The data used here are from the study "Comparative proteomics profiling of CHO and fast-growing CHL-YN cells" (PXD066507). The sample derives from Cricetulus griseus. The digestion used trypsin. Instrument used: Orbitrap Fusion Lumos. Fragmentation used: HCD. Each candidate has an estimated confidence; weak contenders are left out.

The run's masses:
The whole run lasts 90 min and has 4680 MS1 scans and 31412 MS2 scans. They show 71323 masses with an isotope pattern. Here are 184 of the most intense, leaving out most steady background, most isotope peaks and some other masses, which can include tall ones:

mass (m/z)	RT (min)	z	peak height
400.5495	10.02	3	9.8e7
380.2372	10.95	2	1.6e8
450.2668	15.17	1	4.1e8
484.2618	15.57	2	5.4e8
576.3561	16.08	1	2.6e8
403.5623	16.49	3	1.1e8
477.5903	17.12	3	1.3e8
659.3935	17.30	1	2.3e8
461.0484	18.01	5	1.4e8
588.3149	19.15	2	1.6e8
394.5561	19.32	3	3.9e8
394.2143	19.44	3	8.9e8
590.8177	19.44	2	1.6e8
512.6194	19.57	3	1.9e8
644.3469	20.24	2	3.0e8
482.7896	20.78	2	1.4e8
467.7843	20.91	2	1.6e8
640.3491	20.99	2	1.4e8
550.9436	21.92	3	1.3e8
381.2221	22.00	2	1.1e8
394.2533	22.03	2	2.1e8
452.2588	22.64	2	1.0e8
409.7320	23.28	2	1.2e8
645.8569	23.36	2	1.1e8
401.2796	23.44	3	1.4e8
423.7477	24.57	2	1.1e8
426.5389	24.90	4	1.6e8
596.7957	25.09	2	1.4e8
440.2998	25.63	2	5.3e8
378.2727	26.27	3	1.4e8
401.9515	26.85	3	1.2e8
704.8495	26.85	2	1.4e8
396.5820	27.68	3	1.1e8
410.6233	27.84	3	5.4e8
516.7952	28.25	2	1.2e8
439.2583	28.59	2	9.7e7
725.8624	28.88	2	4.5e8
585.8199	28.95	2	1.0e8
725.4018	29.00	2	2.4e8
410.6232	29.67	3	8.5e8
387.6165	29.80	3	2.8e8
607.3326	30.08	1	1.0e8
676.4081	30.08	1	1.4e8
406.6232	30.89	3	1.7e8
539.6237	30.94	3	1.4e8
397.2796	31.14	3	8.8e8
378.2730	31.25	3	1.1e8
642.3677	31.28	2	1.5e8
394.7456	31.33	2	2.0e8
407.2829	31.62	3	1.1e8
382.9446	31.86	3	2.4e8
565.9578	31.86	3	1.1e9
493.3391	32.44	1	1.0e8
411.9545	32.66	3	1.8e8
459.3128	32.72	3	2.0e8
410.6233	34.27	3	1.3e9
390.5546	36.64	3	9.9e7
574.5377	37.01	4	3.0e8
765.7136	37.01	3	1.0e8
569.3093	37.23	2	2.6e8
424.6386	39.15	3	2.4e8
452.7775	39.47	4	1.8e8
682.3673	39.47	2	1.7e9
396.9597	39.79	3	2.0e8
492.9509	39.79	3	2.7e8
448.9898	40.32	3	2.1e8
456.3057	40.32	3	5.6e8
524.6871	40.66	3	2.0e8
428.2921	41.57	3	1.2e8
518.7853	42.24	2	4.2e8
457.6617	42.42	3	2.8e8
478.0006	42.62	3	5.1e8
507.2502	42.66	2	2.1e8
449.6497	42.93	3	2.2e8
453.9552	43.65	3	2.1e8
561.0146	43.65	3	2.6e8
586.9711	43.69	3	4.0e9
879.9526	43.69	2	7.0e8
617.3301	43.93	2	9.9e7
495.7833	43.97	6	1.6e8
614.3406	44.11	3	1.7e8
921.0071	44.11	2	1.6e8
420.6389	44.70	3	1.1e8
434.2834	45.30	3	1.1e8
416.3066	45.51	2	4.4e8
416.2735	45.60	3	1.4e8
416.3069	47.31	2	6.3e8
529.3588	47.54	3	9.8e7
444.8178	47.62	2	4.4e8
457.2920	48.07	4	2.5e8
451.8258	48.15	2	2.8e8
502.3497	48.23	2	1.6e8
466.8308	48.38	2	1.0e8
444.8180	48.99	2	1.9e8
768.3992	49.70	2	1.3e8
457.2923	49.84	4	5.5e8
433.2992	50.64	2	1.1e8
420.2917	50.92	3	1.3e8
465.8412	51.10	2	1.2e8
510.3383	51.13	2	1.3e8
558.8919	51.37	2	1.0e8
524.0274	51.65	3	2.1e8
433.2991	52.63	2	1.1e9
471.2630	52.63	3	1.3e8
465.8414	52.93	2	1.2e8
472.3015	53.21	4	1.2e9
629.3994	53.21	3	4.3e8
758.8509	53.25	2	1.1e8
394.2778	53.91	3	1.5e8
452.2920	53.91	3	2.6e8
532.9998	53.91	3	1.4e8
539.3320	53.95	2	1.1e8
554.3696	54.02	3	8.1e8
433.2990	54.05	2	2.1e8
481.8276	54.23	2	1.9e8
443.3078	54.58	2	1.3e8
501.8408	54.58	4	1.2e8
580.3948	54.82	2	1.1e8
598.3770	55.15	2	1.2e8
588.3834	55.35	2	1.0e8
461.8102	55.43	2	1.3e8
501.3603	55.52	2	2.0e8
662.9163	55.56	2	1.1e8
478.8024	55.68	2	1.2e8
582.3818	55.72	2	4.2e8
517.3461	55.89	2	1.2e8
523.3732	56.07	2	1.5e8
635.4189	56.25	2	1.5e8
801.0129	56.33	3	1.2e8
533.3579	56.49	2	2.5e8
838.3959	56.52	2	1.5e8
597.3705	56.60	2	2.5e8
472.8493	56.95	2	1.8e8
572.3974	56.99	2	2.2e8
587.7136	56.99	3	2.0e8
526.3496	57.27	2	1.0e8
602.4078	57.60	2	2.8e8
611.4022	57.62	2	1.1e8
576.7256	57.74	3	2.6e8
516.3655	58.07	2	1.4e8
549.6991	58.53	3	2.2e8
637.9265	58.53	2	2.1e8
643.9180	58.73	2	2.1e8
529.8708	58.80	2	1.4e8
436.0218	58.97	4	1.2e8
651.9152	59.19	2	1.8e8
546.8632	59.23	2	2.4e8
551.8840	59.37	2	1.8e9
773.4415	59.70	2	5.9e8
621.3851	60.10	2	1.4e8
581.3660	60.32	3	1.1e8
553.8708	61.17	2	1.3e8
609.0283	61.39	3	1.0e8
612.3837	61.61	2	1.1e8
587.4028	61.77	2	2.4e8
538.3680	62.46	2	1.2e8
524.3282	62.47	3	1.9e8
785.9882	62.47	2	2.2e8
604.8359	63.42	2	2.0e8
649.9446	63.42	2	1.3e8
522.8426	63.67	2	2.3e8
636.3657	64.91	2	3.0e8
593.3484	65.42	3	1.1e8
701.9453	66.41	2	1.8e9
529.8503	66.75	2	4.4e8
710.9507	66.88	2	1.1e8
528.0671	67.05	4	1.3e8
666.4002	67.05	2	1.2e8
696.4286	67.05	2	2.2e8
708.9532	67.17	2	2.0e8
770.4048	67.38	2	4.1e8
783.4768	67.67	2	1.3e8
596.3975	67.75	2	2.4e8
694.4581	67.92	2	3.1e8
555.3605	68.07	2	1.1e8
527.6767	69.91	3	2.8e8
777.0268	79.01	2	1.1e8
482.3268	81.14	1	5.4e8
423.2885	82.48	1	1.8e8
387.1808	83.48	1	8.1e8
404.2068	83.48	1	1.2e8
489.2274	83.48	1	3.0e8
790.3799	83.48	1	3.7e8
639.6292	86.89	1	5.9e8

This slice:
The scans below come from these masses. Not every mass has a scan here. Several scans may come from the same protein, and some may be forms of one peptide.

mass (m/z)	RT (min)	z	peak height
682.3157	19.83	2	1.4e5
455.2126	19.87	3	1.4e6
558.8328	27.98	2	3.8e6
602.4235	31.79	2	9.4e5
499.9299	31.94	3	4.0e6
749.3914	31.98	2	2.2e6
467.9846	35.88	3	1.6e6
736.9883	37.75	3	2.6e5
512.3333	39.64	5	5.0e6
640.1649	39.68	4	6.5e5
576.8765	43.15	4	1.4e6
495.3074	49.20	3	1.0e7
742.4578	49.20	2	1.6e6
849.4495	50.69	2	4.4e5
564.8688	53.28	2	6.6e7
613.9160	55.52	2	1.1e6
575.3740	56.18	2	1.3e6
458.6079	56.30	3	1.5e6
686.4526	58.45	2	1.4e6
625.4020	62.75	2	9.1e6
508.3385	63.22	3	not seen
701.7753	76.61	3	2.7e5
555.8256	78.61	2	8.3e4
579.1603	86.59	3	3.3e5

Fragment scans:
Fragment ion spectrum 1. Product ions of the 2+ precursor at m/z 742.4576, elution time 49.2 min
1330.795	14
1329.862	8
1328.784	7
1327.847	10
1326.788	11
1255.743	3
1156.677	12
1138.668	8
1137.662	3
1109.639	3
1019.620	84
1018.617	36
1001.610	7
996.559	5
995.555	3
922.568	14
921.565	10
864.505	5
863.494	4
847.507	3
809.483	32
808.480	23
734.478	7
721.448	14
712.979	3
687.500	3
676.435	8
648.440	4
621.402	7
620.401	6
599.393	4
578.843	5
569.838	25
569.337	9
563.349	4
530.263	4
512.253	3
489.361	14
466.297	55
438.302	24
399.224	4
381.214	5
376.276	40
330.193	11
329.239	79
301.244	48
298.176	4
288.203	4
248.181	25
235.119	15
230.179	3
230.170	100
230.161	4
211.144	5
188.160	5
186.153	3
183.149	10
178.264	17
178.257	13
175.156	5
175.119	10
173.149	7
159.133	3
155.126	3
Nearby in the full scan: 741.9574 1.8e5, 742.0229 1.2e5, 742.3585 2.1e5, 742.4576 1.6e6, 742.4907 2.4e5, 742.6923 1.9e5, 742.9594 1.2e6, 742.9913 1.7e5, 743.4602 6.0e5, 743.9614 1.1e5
Annotation: 376.276 y1 +K(+229.16); 489.361 y2 +I; 620.401 y3 +M; 721.448 y4 +T; 808.480 y5 +S; 921.565 y6 +I; 1018.617 y7 +P; 329.239 b1 +(+229.16)-V; 466.297 b2 +H; 563.349 b3 +P; 676.435 b4 +I; 995.555 b7 +STM; 1137.662 y8-H2O; 569.337 y8-H2O^2; 301.244 a1; 438.302 a2; 648.440 a4; 183.149 PI-CO internal; 211.144 PI internal; 235.119 HP internal; 298.176 PIS internal; 399.224 PIST internal; 530.263 PISTM internal; 230.170 cleaved tag
Candidates, best first:
  (+229.16)-VHPISTMIK(+229.16)	almost certain

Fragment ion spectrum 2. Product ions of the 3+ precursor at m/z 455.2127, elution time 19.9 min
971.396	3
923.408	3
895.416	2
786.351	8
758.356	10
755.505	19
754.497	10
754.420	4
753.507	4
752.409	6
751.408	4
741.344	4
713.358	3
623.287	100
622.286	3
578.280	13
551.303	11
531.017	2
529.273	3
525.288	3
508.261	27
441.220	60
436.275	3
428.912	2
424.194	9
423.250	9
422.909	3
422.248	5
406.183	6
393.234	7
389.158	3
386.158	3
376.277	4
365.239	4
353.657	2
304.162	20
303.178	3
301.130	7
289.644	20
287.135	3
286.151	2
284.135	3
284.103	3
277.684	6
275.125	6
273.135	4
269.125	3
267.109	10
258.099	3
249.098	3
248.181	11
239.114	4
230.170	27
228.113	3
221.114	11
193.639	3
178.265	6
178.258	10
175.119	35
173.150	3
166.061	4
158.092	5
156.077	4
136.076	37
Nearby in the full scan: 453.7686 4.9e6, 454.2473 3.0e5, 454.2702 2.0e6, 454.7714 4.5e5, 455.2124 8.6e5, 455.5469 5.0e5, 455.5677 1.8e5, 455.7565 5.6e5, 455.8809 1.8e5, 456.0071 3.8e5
Annotation: 175.119 y1 +R; 304.162 y2 +E; 441.220 y3 +H; 221.114 y3^2; 578.280 y4 +H; 289.644 y4^2; 741.344 y5 +Y; 971.396 y7 +DD; 393.234 b1 +(+229.16)-Y; 508.261 b2 +D; 623.287 b3 +D; 786.351 b4 +Y; 923.408 b5 +H; 158.092 y1-NH3; 286.151 y2-H2O; 287.135 y2-NH3; 424.194 y3-NH3; 365.239 a1; 758.356 a4; 895.416 a5; 239.114 HE-CO internal; 249.098 HE-H2O internal; 267.109 HE internal; 273.135 YH-CO internal; 275.125 HH internal; 301.130 YH internal; 136.076 Imm-Y; 230.170 cleaved tag
Candidates, best first:
  (+229.16)-YDDYHHER	almost certain

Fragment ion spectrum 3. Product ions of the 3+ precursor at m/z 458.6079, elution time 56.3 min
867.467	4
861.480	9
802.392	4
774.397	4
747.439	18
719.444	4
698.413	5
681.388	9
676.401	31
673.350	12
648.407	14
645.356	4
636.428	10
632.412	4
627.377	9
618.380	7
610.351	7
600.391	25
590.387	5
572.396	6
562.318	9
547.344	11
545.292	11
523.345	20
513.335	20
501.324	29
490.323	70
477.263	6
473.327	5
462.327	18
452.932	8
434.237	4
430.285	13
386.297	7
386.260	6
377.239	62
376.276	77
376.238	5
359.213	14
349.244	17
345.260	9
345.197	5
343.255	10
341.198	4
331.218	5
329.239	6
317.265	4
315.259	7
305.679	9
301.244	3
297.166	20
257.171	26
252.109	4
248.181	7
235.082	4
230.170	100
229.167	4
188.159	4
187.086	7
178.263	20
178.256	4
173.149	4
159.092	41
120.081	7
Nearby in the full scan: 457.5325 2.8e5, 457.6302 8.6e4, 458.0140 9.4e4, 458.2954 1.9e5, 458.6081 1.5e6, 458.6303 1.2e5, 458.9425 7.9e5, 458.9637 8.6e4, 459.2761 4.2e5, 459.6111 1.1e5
Annotation: 376.276 y1 +K(+229.16); 513.335 y2 +H; 257.171 y2^2; 627.377 y3 +N; 698.413 y4 +A; 377.239 b1 +(+229.16)-F; 490.323 b2 +I; 676.401 b3 +W; 747.439 b4 +A; 861.480 b5 +N; 610.351 y3-NH3; 305.679 y3-NH3^2; 681.388 y4-NH3; 341.198 y4-NH3^2; 867.467 y5-NH3; 434.237 y5-NH3^2; 349.244 a1; 462.327 a2; 648.407 a3; 719.444 a4; 452.932 prec-NH3^3; 252.109 NH internal; 120.081 Imm-F; 159.092 Imm-W; 230.170 cleaved tag
Candidates, best first:
  (+229.16)-FIWANHK(+229.16)	almost certain

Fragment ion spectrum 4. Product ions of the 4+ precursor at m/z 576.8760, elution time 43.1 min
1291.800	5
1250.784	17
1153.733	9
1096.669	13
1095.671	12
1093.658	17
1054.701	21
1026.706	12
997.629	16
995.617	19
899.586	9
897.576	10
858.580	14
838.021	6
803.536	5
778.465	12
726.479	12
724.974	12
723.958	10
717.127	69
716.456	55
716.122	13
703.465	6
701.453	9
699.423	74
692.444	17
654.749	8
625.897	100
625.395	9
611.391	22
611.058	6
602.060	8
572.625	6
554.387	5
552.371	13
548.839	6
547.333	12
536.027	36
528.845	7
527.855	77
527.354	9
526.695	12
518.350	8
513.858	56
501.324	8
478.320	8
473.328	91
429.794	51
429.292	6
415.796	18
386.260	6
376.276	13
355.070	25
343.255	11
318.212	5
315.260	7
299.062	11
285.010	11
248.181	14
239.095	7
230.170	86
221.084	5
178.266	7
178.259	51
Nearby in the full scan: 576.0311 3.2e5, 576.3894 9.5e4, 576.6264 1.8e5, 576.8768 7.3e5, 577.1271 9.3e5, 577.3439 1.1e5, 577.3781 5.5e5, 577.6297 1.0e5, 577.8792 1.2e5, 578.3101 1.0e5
Annotation: 376.276 y1 +K(+229.16); 473.328 y2 +P; 699.423 y4 +PE; 528.845 y5^2 +K(+229.16); 1153.733 y6 +P; 1250.784 y7 +P; 625.897 y7^2; 723.958 y9^2 +PV; 602.060 y10^3 +K(+229.16); 654.749 y12^3 +SA; 343.255 b1 +(+229.16)-L; 501.324 b3 +SA; 858.580 b4 +K(+229.16); 429.794 b4^2; 478.320 b5^2 +P; 1054.701 b6 +V; 527.855 b6^2; 803.536 b9^2 +PPK(+229.16); 536.027 b9^3; 611.391 b11^3 +PE; 315.260 a1; 1026.706 a6; 552.371 PPK(+229.16) internal; 554.387 K(+229.16)PV internal; 778.465 PPK(+229.16)PE internal; 230.170 cleaved tag
Candidates, best first:
  (+229.16)-LSAK(+229.16)PVPPK(+229.16)PEPK(+229.16)	almost certain

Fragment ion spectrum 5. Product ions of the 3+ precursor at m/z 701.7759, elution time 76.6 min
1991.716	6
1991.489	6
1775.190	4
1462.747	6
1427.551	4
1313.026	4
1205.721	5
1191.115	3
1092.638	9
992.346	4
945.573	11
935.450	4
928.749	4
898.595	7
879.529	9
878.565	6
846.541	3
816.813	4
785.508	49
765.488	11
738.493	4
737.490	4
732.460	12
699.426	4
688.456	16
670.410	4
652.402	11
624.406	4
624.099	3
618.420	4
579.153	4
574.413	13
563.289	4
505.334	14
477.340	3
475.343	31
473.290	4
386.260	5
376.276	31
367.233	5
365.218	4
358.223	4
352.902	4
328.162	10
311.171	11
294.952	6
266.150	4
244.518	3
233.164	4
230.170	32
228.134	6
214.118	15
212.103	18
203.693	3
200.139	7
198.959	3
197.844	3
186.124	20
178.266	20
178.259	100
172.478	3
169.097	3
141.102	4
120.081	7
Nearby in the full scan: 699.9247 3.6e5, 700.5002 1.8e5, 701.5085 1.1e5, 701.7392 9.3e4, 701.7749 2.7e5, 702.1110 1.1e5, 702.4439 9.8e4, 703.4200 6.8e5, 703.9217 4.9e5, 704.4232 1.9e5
Annotation: 376.276 y1 +K(+229.16); 475.343 y2 +V; 574.413 y3 +V; 688.456 y4 +N; 785.508 y5 +P; 898.595 y6 +I; 214.118 b2 +NV; 328.162 b3 +N; 945.573 b6 +IFK(+229.16); 473.290 b6^2; 1092.638 b7 +F; 1205.721 b8 +I; 699.426 b10-H2O^2; 186.124 a2; 311.171 PNV internal; 618.420 IFK(+229.16) internal; 652.402 FK(+229.16)F internal; 732.460 NIFK(+229.16) internal; 765.488 IFK(+229.16)F internal; 120.081 Imm-F; 230.170 cleaved tag
Candidates, best first:
  NVNIFK(+229.16)FIIPNVVK(+229.16)	almost certain

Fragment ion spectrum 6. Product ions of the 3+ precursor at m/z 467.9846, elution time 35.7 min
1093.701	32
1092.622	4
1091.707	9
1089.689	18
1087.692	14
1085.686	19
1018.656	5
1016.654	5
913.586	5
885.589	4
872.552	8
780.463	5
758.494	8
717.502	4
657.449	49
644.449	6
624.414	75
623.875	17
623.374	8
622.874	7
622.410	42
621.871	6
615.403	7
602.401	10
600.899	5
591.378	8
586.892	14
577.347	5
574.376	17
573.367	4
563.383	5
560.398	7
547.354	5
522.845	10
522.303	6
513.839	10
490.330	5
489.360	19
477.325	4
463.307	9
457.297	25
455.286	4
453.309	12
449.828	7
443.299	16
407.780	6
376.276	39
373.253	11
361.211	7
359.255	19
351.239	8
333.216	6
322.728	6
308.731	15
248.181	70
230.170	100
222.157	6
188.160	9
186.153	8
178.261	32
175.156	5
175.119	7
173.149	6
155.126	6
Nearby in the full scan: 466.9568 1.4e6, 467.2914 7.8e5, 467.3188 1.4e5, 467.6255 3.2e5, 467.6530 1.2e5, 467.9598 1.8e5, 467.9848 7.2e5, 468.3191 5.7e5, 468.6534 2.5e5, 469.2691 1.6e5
Annotation: 376.276 y1 +K(+229.16); 489.360 y2 +L; 560.398 y3 +A; 657.449 y4 +P; 758.494 y5 +T; 644.449 b2 +(+229.16)-GK(+229.16); 322.728 b2^2; 373.253 b3^2 +T; 913.586 b5 +PA; 457.297 b5^2; 513.839 b6^2 +L; 717.502 a3; 885.589 a5; 230.170 cleaved tag
Candidates, best first:
  (+229.16)-GK(+229.16)TPALK(+229.16)	almost certain

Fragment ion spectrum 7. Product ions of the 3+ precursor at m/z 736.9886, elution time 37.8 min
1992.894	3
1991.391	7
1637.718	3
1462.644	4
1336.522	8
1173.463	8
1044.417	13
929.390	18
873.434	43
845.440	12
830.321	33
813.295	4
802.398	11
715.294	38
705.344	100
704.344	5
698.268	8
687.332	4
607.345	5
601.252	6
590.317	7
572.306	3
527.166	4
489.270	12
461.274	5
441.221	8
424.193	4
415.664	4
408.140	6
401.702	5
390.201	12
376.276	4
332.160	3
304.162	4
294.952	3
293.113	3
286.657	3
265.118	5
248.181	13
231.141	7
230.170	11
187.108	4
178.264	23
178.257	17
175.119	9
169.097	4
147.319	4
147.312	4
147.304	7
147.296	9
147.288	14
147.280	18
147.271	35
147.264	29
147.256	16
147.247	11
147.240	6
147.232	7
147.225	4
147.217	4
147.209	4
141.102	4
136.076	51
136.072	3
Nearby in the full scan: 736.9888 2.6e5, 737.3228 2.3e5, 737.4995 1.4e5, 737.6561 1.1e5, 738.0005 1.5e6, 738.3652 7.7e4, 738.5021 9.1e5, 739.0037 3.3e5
Annotation: 175.119 y1 +R; 304.162 y2 +E; 441.221 y3 +H; 601.252 y4 +C(+57.02); 715.294 y5 +N; 830.321 y6 +N(+0.98); 415.664 y6^2; 929.390 y7 +V; 1044.417 y8 +D; 1173.463 y9 +E; 1336.522 y10 +Y; 390.201 b1 +(+229.16)-C(+57.02); 489.270 b2 +V; 590.317 b3 +T; 705.344 b4 +D; 802.398 b5 +P; 873.434 b6 +A; 424.193 y3-NH3; 698.268 y5-NH3; 813.295 y6-NH3; 572.306 b3-H2O; 687.332 b4-H2O; 461.274 a2; 845.440 a6; 141.102 PA-CO internal; 169.097 PA internal; 265.118 YE-CO internal; 293.113 YE internal; 332.160 PAY internal; 408.140 YED internal; 527.166 N(+0.98)NC(+57.02)H internal; 136.076 Imm-Y; 230.170 cleaved tag
Candidates, best first:
  (+229.16)-C(+57.02)VTDPAYEDVN(+0.98)NC(+57.02)HER	almost certain

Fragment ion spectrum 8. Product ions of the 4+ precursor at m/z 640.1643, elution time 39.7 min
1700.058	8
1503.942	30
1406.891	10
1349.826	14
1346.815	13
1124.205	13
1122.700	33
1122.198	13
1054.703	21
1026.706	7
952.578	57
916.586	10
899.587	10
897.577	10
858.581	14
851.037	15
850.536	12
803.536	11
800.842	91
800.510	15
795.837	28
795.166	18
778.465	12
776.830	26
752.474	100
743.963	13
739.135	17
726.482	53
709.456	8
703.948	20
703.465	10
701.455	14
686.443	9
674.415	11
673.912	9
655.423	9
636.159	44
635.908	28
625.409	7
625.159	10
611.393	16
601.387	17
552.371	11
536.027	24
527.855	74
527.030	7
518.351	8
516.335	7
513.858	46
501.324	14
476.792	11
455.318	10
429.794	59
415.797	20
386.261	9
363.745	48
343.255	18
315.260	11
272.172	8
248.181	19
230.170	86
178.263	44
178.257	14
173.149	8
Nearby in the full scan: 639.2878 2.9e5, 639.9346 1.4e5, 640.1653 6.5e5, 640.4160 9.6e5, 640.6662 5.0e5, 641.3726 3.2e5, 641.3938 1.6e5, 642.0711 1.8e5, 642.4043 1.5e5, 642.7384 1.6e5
Against scan 4, this peptide measures about 253.15 Da heavier. The peaks in common include that scan's b3, b4, b4^2, b6, b6^2, b9^2, b9^3 and b11^3. Moved by the same mass, divided by the ion's charge: scan 4's y2 to 726.482 (y4 here), y4 to 952.578 (y6 here), y5^2 to 655.423 (y7^2 here), y6 to 1406.891 (y8 here), y7 to 1503.942 (y9 here).
Annotation: 272.172 y2 +PR; 726.482 y4 +PK(+229.16); 363.745 y4^2; 952.578 y6 +PE; 476.792 y6^2; 655.423 y7^2 +K(+229.16); 1406.891 y8 +P; 703.948 y8^2; 1503.942 y9 +P; 752.474 y9^2; 1700.058 y11 +PV; 850.536 y11^2; 686.443 y12^3 +K(+229.16); 739.135 y14^3 +SA; 343.255 b1 +(+229.16)-L; 501.324 b3 +SA; 858.581 b4 +K(+229.16); 429.794 b4^2; 1054.703 b6 +PV; 527.855 b6^2; 803.536 b9^2 +PPK(+229.16); 536.027 b9^3; 916.586 b11^2 +PE; 611.393 b11^3; 709.456 y4-NH3; 743.963 y9-NH3^2; 315.260 a1; 1026.706 a6; 635.908 prec-NH3^4; 455.318 K(+229.16)P internal; 516.335 SAK(+229.16) internal; 552.371 PPK(+229.16) internal; 778.465 PPK(+229.16)PE internal; 230.170 cleaved tag; 636.159 prec-NH3^4 isotope; 851.037 y11^2 isotope
Candidates, best first:
  (+229.16)-LSAK(+229.16)PVPPK(+229.16)PEPK(+229.16)PR	almost certain

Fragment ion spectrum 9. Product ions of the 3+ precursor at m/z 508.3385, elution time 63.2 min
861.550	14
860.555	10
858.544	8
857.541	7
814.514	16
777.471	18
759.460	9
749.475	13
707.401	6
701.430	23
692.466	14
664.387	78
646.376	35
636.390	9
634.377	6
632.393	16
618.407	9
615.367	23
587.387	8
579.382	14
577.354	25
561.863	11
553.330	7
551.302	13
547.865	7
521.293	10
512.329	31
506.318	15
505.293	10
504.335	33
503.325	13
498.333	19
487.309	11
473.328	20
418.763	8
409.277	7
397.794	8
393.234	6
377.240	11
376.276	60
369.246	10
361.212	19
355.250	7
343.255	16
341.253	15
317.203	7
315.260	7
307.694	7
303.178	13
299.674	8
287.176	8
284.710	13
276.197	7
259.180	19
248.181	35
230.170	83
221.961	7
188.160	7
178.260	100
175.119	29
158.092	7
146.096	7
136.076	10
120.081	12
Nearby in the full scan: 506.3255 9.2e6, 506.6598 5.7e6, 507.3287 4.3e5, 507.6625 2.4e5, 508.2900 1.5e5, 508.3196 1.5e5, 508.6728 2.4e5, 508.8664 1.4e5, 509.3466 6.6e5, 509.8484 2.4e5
Annotation: 175.119 y1 +R; 587.387 y5; 701.430 y6 +N; 814.514 y7 +L; 355.250 b4^2; 512.329 b7^2 +LNS; 561.863 b8^2 +V; 618.407 b9^2 +L; 158.092 y1-NH3; 579.382 b3-NH3; 692.466 b4-NH3; 503.325 b7-H2O^2; 230.170 cleaved tag
Candidates, best first:
  (+229.16)-RPLLLNSVLLR	almost certain

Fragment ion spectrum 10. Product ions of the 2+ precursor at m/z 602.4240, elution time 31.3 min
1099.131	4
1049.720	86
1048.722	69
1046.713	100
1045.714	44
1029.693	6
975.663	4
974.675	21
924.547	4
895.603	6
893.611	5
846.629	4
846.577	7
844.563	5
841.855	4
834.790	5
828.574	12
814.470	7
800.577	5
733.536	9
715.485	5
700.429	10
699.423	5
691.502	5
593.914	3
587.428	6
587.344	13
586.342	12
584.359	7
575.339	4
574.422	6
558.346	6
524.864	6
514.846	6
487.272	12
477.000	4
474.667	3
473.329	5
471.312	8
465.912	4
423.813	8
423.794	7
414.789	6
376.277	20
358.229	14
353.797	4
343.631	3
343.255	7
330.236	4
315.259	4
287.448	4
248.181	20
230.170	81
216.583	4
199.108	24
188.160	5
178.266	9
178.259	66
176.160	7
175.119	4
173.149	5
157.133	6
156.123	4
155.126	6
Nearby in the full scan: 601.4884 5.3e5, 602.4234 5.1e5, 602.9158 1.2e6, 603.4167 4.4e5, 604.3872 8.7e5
Annotation: no assignments
Candidates, best first: unidentified

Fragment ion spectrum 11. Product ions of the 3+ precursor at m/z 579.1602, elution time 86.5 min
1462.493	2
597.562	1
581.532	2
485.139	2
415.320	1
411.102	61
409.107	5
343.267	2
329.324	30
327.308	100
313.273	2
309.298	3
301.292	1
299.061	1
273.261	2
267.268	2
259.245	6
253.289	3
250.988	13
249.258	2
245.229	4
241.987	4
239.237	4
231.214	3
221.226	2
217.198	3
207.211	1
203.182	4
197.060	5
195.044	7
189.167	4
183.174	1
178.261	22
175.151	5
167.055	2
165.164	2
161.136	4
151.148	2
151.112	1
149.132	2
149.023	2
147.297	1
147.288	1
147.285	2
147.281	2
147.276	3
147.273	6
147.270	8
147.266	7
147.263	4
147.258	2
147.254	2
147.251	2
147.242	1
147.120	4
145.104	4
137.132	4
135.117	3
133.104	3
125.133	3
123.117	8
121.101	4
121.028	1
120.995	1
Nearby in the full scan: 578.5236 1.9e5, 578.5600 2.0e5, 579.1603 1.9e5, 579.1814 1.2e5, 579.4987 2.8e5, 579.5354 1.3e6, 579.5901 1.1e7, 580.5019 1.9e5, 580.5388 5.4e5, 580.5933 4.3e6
Annotation: no assignments
Candidates, best first: no confident match

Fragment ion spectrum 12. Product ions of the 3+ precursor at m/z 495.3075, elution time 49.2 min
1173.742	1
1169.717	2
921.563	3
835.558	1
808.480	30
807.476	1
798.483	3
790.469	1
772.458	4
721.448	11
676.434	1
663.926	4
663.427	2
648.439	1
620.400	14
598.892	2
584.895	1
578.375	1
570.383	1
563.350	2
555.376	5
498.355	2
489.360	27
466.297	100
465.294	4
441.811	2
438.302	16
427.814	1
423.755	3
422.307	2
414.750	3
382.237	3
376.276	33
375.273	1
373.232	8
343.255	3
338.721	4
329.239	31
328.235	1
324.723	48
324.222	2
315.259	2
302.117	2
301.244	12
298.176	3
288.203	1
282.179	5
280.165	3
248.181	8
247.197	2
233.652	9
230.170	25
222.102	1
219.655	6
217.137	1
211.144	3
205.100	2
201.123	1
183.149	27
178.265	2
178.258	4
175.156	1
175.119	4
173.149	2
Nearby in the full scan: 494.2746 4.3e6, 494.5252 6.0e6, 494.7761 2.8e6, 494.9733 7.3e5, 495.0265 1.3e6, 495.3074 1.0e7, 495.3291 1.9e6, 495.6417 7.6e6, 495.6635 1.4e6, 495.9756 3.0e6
Same neutral mass as scan 1, in a different charge state and at about the same time. The peaks in common include that scan's b3, b4, y1, y2, y3, y4, y5 and y6.
Annotation: 376.276 y1 +K(+229.16); 489.360 y2 +I; 620.400 y3 +M; 721.448 y4 +T; 808.480 y5 +S; 921.563 y6 +I; 329.239 b1 +(+229.16)-V; 466.297 b2 +H; 233.652 b2^2; 563.350 b3 +P; 282.179 b3^2; 676.434 b4 +I; 338.721 b4^2; 382.237 b5^2 +S; 790.469 y5-H2O; 373.232 b5-H2O^2; 423.755 b6-H2O^2; 301.244 a1; 438.302 a2; 648.439 a4; 183.149 PI-CO internal; 201.123 IS internal; 211.144 PI internal; 280.165 PIS-H2O internal; 298.176 PIS internal; 230.170 cleaved tag
Candidates, best first:
  (+229.16)-VHPISTMIK(+229.16)	almost certain

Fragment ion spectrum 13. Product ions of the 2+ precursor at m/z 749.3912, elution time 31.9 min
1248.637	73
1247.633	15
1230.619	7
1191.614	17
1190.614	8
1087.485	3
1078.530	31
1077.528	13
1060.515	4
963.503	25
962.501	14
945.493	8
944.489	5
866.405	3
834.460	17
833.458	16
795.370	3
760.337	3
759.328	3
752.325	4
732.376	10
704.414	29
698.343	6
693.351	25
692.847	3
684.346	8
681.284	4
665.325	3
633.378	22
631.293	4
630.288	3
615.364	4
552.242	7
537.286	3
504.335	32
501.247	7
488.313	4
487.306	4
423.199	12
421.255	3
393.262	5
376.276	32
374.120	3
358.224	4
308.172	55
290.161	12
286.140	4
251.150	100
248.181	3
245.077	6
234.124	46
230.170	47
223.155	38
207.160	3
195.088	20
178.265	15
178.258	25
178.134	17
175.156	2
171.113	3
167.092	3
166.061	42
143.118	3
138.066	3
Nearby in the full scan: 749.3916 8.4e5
Annotation: 376.276 y1 +K(+229.16); 504.335 y2 +Q; 633.378 y3 +E; 704.414 y4 +A; 833.458 y5 +E; 962.501 y6 +E; 1077.528 y7 +D; 1190.614 y8 +L; 1247.633 y9 +G; 692.847 y10^2 +H; 251.150 b2 +LH; 308.172 b3 +G; 421.255 b4 +L; 665.325 b6 +DE; 487.306 y2-NH3; 615.364 y3-H2O; 944.489 y6-H2O; 290.161 b3-H2O; 223.155 a2; 393.262 a4; 143.118 GL-CO internal; 167.092 HG-CO internal; 171.113 GL internal; 195.088 HG internal; 245.077 DE internal; 286.140 GLD internal; 374.120 DEE internal; 423.199 HGLD internal; 230.170 cleaved tag; 834.460 y5 isotope
Candidates, best first:
  LHGLDEEAEQK(+229.16)	almost certain

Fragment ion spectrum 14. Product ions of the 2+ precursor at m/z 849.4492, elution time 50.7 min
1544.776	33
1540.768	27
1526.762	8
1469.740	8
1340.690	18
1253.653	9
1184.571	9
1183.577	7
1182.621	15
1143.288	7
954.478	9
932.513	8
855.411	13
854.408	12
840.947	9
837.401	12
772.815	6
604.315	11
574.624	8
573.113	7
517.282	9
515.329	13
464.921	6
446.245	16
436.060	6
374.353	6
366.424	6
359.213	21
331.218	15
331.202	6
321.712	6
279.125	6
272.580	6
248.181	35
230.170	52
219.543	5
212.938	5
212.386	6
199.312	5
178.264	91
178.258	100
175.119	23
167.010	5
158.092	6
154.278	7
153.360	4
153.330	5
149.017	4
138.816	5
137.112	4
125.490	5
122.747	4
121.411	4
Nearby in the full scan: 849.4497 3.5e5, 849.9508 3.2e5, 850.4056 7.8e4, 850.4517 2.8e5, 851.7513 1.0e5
Annotation: 175.119 y1 +R; 515.329 y4 +VQL; 359.213 b1 +(+229.16)-E; 446.245 b2 +S; 517.282 b3 +A; 604.315 b4 +S; 854.408 b6 +YS; 1183.577 b9 +VTE; 158.092 y1-NH3; 331.218 a1; 230.170 cleaved tag; 855.411 b6 isotope; 1184.571 b9 isotope
Candidates, best first:
  (+229.16)-ESASYSVTEVQLR	almost certain

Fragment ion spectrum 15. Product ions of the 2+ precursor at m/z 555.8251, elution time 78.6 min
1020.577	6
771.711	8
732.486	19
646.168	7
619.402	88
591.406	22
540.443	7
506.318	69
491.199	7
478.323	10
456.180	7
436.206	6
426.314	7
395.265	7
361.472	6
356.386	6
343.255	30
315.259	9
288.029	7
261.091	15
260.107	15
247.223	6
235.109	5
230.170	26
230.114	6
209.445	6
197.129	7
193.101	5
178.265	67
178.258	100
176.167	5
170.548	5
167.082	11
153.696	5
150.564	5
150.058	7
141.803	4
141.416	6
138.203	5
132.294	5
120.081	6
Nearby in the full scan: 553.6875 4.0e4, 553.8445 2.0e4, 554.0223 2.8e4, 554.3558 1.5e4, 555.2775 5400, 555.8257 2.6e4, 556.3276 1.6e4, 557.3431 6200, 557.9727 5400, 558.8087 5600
Annotation: 150.058 y1 +M; 343.255 b1 +(+229.16)-L; 506.318 b2 +Y; 619.402 b3 +L; 732.486 b4 +L; 260.107 y2-H2O; 261.091 y2-NH3; 315.259 a1; 478.323 a2; 591.406 a3; 230.114 TQ internal; 230.170 cleaved tag
Candidates, best first:
  (+229.16)-LYLLTQM	highly likely

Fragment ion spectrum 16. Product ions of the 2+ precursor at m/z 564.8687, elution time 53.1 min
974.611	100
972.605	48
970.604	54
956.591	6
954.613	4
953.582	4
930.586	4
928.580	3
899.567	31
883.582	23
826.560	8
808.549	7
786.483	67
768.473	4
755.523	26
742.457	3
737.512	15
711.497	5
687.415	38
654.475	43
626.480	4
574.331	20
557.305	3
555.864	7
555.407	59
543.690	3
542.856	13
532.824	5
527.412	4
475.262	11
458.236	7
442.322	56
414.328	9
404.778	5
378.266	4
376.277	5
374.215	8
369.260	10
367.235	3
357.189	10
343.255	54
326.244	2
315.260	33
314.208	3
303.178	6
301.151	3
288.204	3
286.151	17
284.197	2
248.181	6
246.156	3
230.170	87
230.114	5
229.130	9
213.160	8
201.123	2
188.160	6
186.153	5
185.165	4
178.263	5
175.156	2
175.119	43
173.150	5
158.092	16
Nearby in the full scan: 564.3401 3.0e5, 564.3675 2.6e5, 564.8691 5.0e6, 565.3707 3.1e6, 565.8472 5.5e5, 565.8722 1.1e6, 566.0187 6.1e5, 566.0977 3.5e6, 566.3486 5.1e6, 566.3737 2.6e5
Annotation: 175.119 y1 +R; 246.156 y2 +A; 303.178 y3 +G; 374.215 y4 +A; 475.262 y5 +T; 574.331 y6 +V; 687.415 y7 +I; 786.483 y8 +V; 343.255 b1 +(+229.16)-L; 442.322 b2 +V; 555.407 b3 +I; 654.475 b4 +V; 755.523 b5 +T; 826.560 b6 +A; 883.582 b7 +G; 954.613 b8 +A; 158.092 y1-NH3; 229.130 y2-NH3; 286.151 y3-NH3; 357.189 y4-NH3; 458.236 y5-NH3; 557.305 y6-NH3; 768.473 y8-H2O; 737.512 b5-H2O; 808.549 b6-H2O; 315.260 a1; 414.328 a2; 527.412 a3; 626.480 a4; 555.864 prec-H2O^2; 185.165 VI-CO internal; 201.123 VT internal; 213.160 VI internal; 230.114 TAG internal; 301.151 TAGA internal; 314.208 IVT internal; 230.170 cleaved tag
Candidates, best first:
  (+229.16)-LVIVTAGAR	almost certain

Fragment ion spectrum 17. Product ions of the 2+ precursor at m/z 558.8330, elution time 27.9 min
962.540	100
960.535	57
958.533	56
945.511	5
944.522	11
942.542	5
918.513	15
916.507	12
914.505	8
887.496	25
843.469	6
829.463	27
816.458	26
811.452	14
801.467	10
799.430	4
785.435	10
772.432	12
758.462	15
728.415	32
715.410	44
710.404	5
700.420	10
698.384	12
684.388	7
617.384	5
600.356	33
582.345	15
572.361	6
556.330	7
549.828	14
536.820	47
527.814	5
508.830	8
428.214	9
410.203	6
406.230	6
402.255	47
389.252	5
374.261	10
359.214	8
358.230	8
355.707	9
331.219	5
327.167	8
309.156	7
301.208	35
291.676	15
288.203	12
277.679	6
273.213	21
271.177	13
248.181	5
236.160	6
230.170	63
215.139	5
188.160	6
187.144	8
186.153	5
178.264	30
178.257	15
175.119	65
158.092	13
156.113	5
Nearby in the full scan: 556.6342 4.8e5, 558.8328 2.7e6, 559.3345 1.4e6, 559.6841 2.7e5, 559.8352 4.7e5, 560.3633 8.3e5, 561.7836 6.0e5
Annotation: 175.119 y1 +R; 288.203 y2 +L; 389.252 y3 +T; 715.410 y6 +PTQ; 816.458 y7 +T; 301.208 b1 +(+229.16)-A; 402.255 b2 +T; 600.356 b4 +PT; 728.415 b5 +Q; 829.463 b6 +T; 942.542 b7 +L; 158.092 y1-NH3; 271.177 y2-NH3; 698.384 y6-NH3; 799.430 y7-NH3; 582.345 b4-H2O; 710.404 b5-H2O; 811.452 b6-H2O; 273.213 a1; 374.261 a2; 572.361 a4; 700.420 a5; 801.467 a6; 549.828 prec-H2O^2; 187.144 TL-CO internal; 215.139 TL internal; 309.156 PTQ-H2O internal; 327.167 PTQ internal; 428.214 TPTQ internal; 230.170 cleaved tag
Candidates, best first:
  (+229.16)-ATPTQTLR	almost certain

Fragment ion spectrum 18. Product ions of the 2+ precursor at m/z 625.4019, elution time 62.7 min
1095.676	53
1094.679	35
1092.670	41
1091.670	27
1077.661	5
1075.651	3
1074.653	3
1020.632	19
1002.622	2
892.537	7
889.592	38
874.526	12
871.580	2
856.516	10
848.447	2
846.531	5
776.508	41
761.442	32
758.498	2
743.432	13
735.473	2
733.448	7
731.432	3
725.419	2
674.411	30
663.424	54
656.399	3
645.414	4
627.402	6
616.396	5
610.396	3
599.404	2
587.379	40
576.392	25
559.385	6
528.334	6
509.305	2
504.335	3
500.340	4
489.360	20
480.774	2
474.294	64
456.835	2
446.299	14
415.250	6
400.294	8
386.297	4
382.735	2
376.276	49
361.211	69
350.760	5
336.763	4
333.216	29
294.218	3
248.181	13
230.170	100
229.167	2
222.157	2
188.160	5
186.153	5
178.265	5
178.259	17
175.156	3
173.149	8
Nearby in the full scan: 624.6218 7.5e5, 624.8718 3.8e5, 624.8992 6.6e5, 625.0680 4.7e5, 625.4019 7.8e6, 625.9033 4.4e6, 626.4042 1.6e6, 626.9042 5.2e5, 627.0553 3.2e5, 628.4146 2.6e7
Annotation: 376.276 y1 +K(+229.16); 489.360 y2 +I; 576.392 y3 +S; 663.424 y4 +S; 776.508 y5 +L; 889.592 y6 +L; 361.211 b1 +(+229.16)-M; 474.294 b2 +L; 587.379 b3 +L; 674.411 b4 +S; 761.442 b5 +S; 874.526 b6 +I; 645.414 y4-H2O; 758.498 y5-H2O; 871.580 y6-H2O; 656.399 b4-H2O; 743.432 b5-H2O; 856.516 b6-H2O; 333.216 a1; 446.299 a2; 559.385 a3; 733.448 a5; 846.531 a6; 616.396 prec-H2O^2; 230.170 cleaved tag
Candidates, best first:
  (+229.16)-MLLSSIK(+229.16)	almost certain

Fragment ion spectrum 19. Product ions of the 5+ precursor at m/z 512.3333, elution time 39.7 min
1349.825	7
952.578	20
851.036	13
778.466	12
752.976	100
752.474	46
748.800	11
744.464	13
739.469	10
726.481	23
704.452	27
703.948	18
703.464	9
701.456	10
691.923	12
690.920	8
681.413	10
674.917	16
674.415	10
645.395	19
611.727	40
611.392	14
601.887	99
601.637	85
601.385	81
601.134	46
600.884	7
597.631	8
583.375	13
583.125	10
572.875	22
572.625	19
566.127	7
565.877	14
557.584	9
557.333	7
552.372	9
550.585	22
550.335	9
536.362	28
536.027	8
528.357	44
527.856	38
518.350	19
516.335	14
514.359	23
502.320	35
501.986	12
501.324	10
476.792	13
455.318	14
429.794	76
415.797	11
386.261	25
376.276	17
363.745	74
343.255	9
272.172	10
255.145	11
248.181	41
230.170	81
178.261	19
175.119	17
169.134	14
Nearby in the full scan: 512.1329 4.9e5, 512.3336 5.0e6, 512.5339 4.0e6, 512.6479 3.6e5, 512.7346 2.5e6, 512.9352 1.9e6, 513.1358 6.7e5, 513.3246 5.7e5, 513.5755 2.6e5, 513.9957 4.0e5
The same neutral mass as scan 8, in a different charge state and at about the same time. Shared peaks include that scan's b11^3, y2, y4, y4^2, y6, y6^2, y8^2 and y9^2.
Annotation: 175.119 y1 +R; 272.172 y2 +P; 726.481 y4 +PK(+229.16); 363.745 y4^2; 952.578 y6 +PE; 476.792 y6^2; 703.948 y8^2 +PK(+229.16); 752.474 y9^2 +P; 501.986 y9^3; 343.255 b1 +(+229.16)-L; 501.324 b3 +SA; 429.794 b4^2 +K(+229.16); 527.856 b6^2 +PV; 536.027 b9^3 +PPK(+229.16); 611.392 b11^3 +PE; 255.145 y2-NH3; 516.335 SAK(+229.16) internal; 552.372 PPK(+229.16) internal; 681.413 PK(+229.16)PE internal; 778.466 PPK(+229.16)PE internal; 230.170 cleaved tag; 528.357 b6^2 isotope; 704.452 y8^2 isotope
Candidates, best first:
  (+229.16)-LSAK(+229.16)PVPPK(+229.16)PEPK(+229.16)PR	almost certain

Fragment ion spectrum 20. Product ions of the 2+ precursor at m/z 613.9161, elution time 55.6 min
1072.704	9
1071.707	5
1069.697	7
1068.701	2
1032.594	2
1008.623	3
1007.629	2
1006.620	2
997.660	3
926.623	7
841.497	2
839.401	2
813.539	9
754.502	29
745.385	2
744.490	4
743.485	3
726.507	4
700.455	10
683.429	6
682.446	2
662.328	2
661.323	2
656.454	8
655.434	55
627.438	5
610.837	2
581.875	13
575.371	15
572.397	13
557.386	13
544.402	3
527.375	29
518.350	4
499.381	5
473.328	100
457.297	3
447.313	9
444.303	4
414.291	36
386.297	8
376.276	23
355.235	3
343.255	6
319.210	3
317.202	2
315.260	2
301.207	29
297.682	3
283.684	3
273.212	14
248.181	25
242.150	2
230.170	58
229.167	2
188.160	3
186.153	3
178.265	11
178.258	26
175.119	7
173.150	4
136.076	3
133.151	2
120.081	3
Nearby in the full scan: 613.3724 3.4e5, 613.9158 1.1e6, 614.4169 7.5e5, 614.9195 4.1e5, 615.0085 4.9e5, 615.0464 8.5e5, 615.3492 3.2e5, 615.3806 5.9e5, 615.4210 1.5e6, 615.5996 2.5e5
Annotation: 376.276 y1 +K(+229.16); 473.328 y2 +P; 572.397 y3 +V; 700.455 y4 +Q; 813.539 y5 +I; 926.623 y6 +L; 301.207 b1 +(+229.16)-A; 414.291 b2 +L; 527.375 b3 +I; 655.434 b4 +Q; 754.502 b5 +V; 682.446 y4-H2O; 683.429 y4-NH3; 273.212 a1; 386.297 a2; 499.381 a3; 627.438 a4; 726.507 a5; 242.150 IQ internal; 355.235 LIQ internal; 230.170 cleaved tag
Candidates, best first:
  (+229.16)-ALIQVPK(+229.16)	almost certain

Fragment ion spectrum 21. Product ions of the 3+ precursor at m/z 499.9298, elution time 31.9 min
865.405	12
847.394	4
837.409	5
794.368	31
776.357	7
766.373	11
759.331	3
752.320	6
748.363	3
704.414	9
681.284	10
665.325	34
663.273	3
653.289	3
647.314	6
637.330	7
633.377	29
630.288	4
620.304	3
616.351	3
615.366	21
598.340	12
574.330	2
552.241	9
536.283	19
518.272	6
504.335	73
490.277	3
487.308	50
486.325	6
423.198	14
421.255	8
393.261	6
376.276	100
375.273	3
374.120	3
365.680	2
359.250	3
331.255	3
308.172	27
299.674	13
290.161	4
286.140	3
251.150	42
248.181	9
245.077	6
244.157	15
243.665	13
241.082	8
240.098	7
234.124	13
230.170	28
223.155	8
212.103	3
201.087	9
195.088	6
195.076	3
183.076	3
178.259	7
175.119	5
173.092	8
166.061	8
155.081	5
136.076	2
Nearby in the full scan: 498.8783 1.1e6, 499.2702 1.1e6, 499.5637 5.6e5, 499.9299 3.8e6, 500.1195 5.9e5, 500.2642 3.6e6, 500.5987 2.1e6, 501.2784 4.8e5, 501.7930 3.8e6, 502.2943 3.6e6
The same neutral mass as scan 13, in a different charge state and at about the same time. Shared peaks include scan 13's b2, b3, b4, b6, y1, y2, y3 and y4.
Annotation: 376.276 y1 +K(+229.16); 504.335 y2 +Q; 633.377 y3 +E; 704.414 y4 +A; 251.150 b2 +LH; 308.172 b3 +G; 421.255 b4 +L; 536.283 b5 +D; 665.325 b6 +E; 794.368 b7 +E; 865.405 b8 +A; 359.250 y1-NH3; 486.325 y2-H2O; 487.308 y2-NH3; 244.157 y2-NH3^2; 615.366 y3-H2O; 616.351 y3-NH3; 290.161 b3-H2O; 518.272 b5-H2O; 647.314 b6-H2O; 776.357 b7-H2O; 847.394 b8-H2O; 223.155 a2; 393.261 a4; 637.330 a6; 766.373 a7; 837.409 a8; 173.092 EA-CO internal; 183.076 EA-H2O internal; 195.088 HG internal; 201.087 EA internal; 245.077 DE internal; 286.140 GLD internal; 374.120 DEE internal; 423.198 HGLD internal; 230.170 cleaved tag
Candidates, best first:
  LHGLDEEAEQK(+229.16)	almost certain

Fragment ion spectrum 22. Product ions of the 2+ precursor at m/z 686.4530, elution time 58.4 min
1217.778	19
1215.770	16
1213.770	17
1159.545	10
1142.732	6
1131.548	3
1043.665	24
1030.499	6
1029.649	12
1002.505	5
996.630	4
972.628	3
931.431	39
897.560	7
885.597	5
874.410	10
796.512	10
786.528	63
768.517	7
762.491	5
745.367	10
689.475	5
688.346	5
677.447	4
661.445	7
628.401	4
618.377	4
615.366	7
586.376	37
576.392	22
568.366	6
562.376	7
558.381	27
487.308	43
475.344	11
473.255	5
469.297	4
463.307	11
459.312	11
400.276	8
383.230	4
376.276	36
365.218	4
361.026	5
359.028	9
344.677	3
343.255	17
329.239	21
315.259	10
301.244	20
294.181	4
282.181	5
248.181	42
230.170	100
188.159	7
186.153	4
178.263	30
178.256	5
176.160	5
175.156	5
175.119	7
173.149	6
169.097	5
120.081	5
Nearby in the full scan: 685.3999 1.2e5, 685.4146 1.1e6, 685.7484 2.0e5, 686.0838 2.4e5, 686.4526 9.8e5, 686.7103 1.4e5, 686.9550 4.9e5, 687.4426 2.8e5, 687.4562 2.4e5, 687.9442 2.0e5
Annotation: 376.276 y1 +K(+229.16); 475.344 y2 +V; 576.392 y3 +T; 689.475 y4 +I; 786.528 y5 +P; 885.597 y6 +V; 972.628 y7 +S; 1029.649 y8 +G; 343.255 b1 +(+229.16)-L; 400.276 b2 +G; 487.308 b3 +S; 586.376 b4 +V; 796.512 b6 +PI; 897.560 b7 +T; 996.630 b8 +V; 558.381 y3-H2O; 768.517 y5-H2O; 469.297 b3-H2O; 568.366 b4-H2O; 315.259 a1; 459.312 a3; 677.447 prec-H2O^2; 230.170 cleaved tag
Candidates, best first:
  (+229.16)-LGSVPITVK(+229.16)	almost certain

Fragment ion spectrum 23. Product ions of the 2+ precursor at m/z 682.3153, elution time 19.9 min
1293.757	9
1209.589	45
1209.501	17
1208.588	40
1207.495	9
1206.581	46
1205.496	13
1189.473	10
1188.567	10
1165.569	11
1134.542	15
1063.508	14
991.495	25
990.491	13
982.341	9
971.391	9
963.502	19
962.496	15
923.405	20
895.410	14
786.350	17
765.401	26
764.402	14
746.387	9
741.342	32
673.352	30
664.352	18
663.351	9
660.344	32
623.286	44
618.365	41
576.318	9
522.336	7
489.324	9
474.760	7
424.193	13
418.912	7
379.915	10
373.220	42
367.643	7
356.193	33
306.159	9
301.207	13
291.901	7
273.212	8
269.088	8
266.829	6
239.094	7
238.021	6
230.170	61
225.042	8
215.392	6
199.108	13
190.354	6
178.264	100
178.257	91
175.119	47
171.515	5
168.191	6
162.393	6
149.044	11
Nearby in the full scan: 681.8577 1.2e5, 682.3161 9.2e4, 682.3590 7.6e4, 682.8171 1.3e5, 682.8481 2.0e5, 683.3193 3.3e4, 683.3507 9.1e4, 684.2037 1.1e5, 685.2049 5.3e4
The same neutral mass as scan 2, at another charge and at about the same time. Shared peaks include scan 2's b3, b4, b5, y1, y5 and y7.
Annotation: 175.119 y1 +R; 741.342 y5; 971.391 y7 +DD; 623.286 b3 +(+229.16)-YDD; 786.350 b4 +Y; 923.405 b5 +H; 424.193 y3-NH3; 895.410 a5; 230.170 cleaved tag
Candidates, best first:
  (+229.16)-YDDYHHER	highly likely
Probable co-eluting peptide: (+229.16)-ASSTSTPEPTR [z=2] - 373.220 y3; 576.318 b4; 663.351 b5; 764.402 b6; 990.491 b8

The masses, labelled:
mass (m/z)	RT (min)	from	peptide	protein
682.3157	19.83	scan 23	(+229.16)-YDDYHHER	Sf1
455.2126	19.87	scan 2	(+229.16)-YDDYHHER	Sf1
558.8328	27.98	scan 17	(+229.16)-ATPTQTLR	Mcm4
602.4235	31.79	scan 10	unlabelled	-
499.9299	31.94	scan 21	LHGLDEEAEQK(+229.16)	Mcm4
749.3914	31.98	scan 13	LHGLDEEAEQK(+229.16)	Mcm4
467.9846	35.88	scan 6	(+229.16)-GK(+229.16)TPALK(+229.16)	Mcm4
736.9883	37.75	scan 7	(+229.16)-C(+57.02)VTDPAYEDVN(+0.98)NC(+57.02)HER	Xab2
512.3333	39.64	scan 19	(+229.16)-LSAK(+229.16)PVPPK(+229.16)PEPK(+229.16)PR	Hmgn3
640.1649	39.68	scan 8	(+229.16)-LSAK(+229.16)PVPPK(+229.16)PEPK(+229.16)PR	Hmgn3
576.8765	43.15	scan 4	(+229.16)-LSAK(+229.16)PVPPK(+229.16)PEPK(+229.16)	Hmgn3
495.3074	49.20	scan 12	(+229.16)-VHPISTMIK(+229.16)	L-lactate dehydrogenase (G3I255)
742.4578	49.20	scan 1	(+229.16)-VHPISTMIK(+229.16)	L-lactate dehydrogenase (G3I255)
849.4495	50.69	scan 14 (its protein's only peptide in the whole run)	(+229.16)-ESASYSVTEVQLR	DNA 5'-3' helicase (A0A061HZJ3) (rests on one peptide)
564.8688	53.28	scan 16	(+229.16)-LVIVTAGAR	L-lactate dehydrogenase (G3I255)
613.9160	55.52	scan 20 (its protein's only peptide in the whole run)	(+229.16)-ALIQVPK(+229.16)	Mecr (rests on one peptide)
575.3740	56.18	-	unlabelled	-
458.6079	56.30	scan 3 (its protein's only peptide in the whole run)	(+229.16)-FIWANHK(+229.16)	Ndufa12 (rests on one peptide)
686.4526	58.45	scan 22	(+229.16)-LGSVPITVK(+229.16)	TRPM8 channel-associated factor 1 isoform X1 (A0A9J7F1V5)
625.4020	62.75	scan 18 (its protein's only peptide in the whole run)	(+229.16)-MLLSSIK(+229.16)	Impa1 (rests on one peptide)
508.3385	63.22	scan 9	(+229.16)-RPLLLNSVLLR	Xab2
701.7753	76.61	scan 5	NVNIFK(+229.16)FIIPNVVK(+229.16)	L-lactate dehydrogenase (G3I255)
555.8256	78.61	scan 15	(+229.16)-LYLLTQM	TRPM8 channel-associated factor 1 isoform X1 (A0A9J7F1V5)
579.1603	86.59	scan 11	unlabelled	-

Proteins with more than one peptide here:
- Scans 1, 5, 12 and 16: 3 peptides of L-lactate dehydrogenase (I79_017480, G3I255). These scans cover residues 120-128, 142-155 and 320-328 of its 382 residues.
- Scans 4, 8 and 19: 2 peptides of High mobility group nucleosome-binding domain-containing protein 3 (Hmgn3, A0A9J7K4T9). These scans cover residues 30-44 of its 154 residues.
- Scans 6, 13, 17 and 21: 3 peptides of DNA replication licensing factor MCM4 (Mcm4, G3I2I1). These scans cover residues 18-25, 428-438 and 812-818 of its 862 residues.
- Scans 7 and 9: 2 peptides of Pre-mRNA-splicing factor SYF1 (Xab2, G3HWW6). These scans cover residues 86-101 and 341-351 of its 855 residues.
- Scans 15 and 22: 2 peptides of TRPM8 channel-associated factor 1 isoform X1 (LOC100753518, A0A9J7F1V5). These scans cover residues 624-632 and 913-919 of its 921 residues.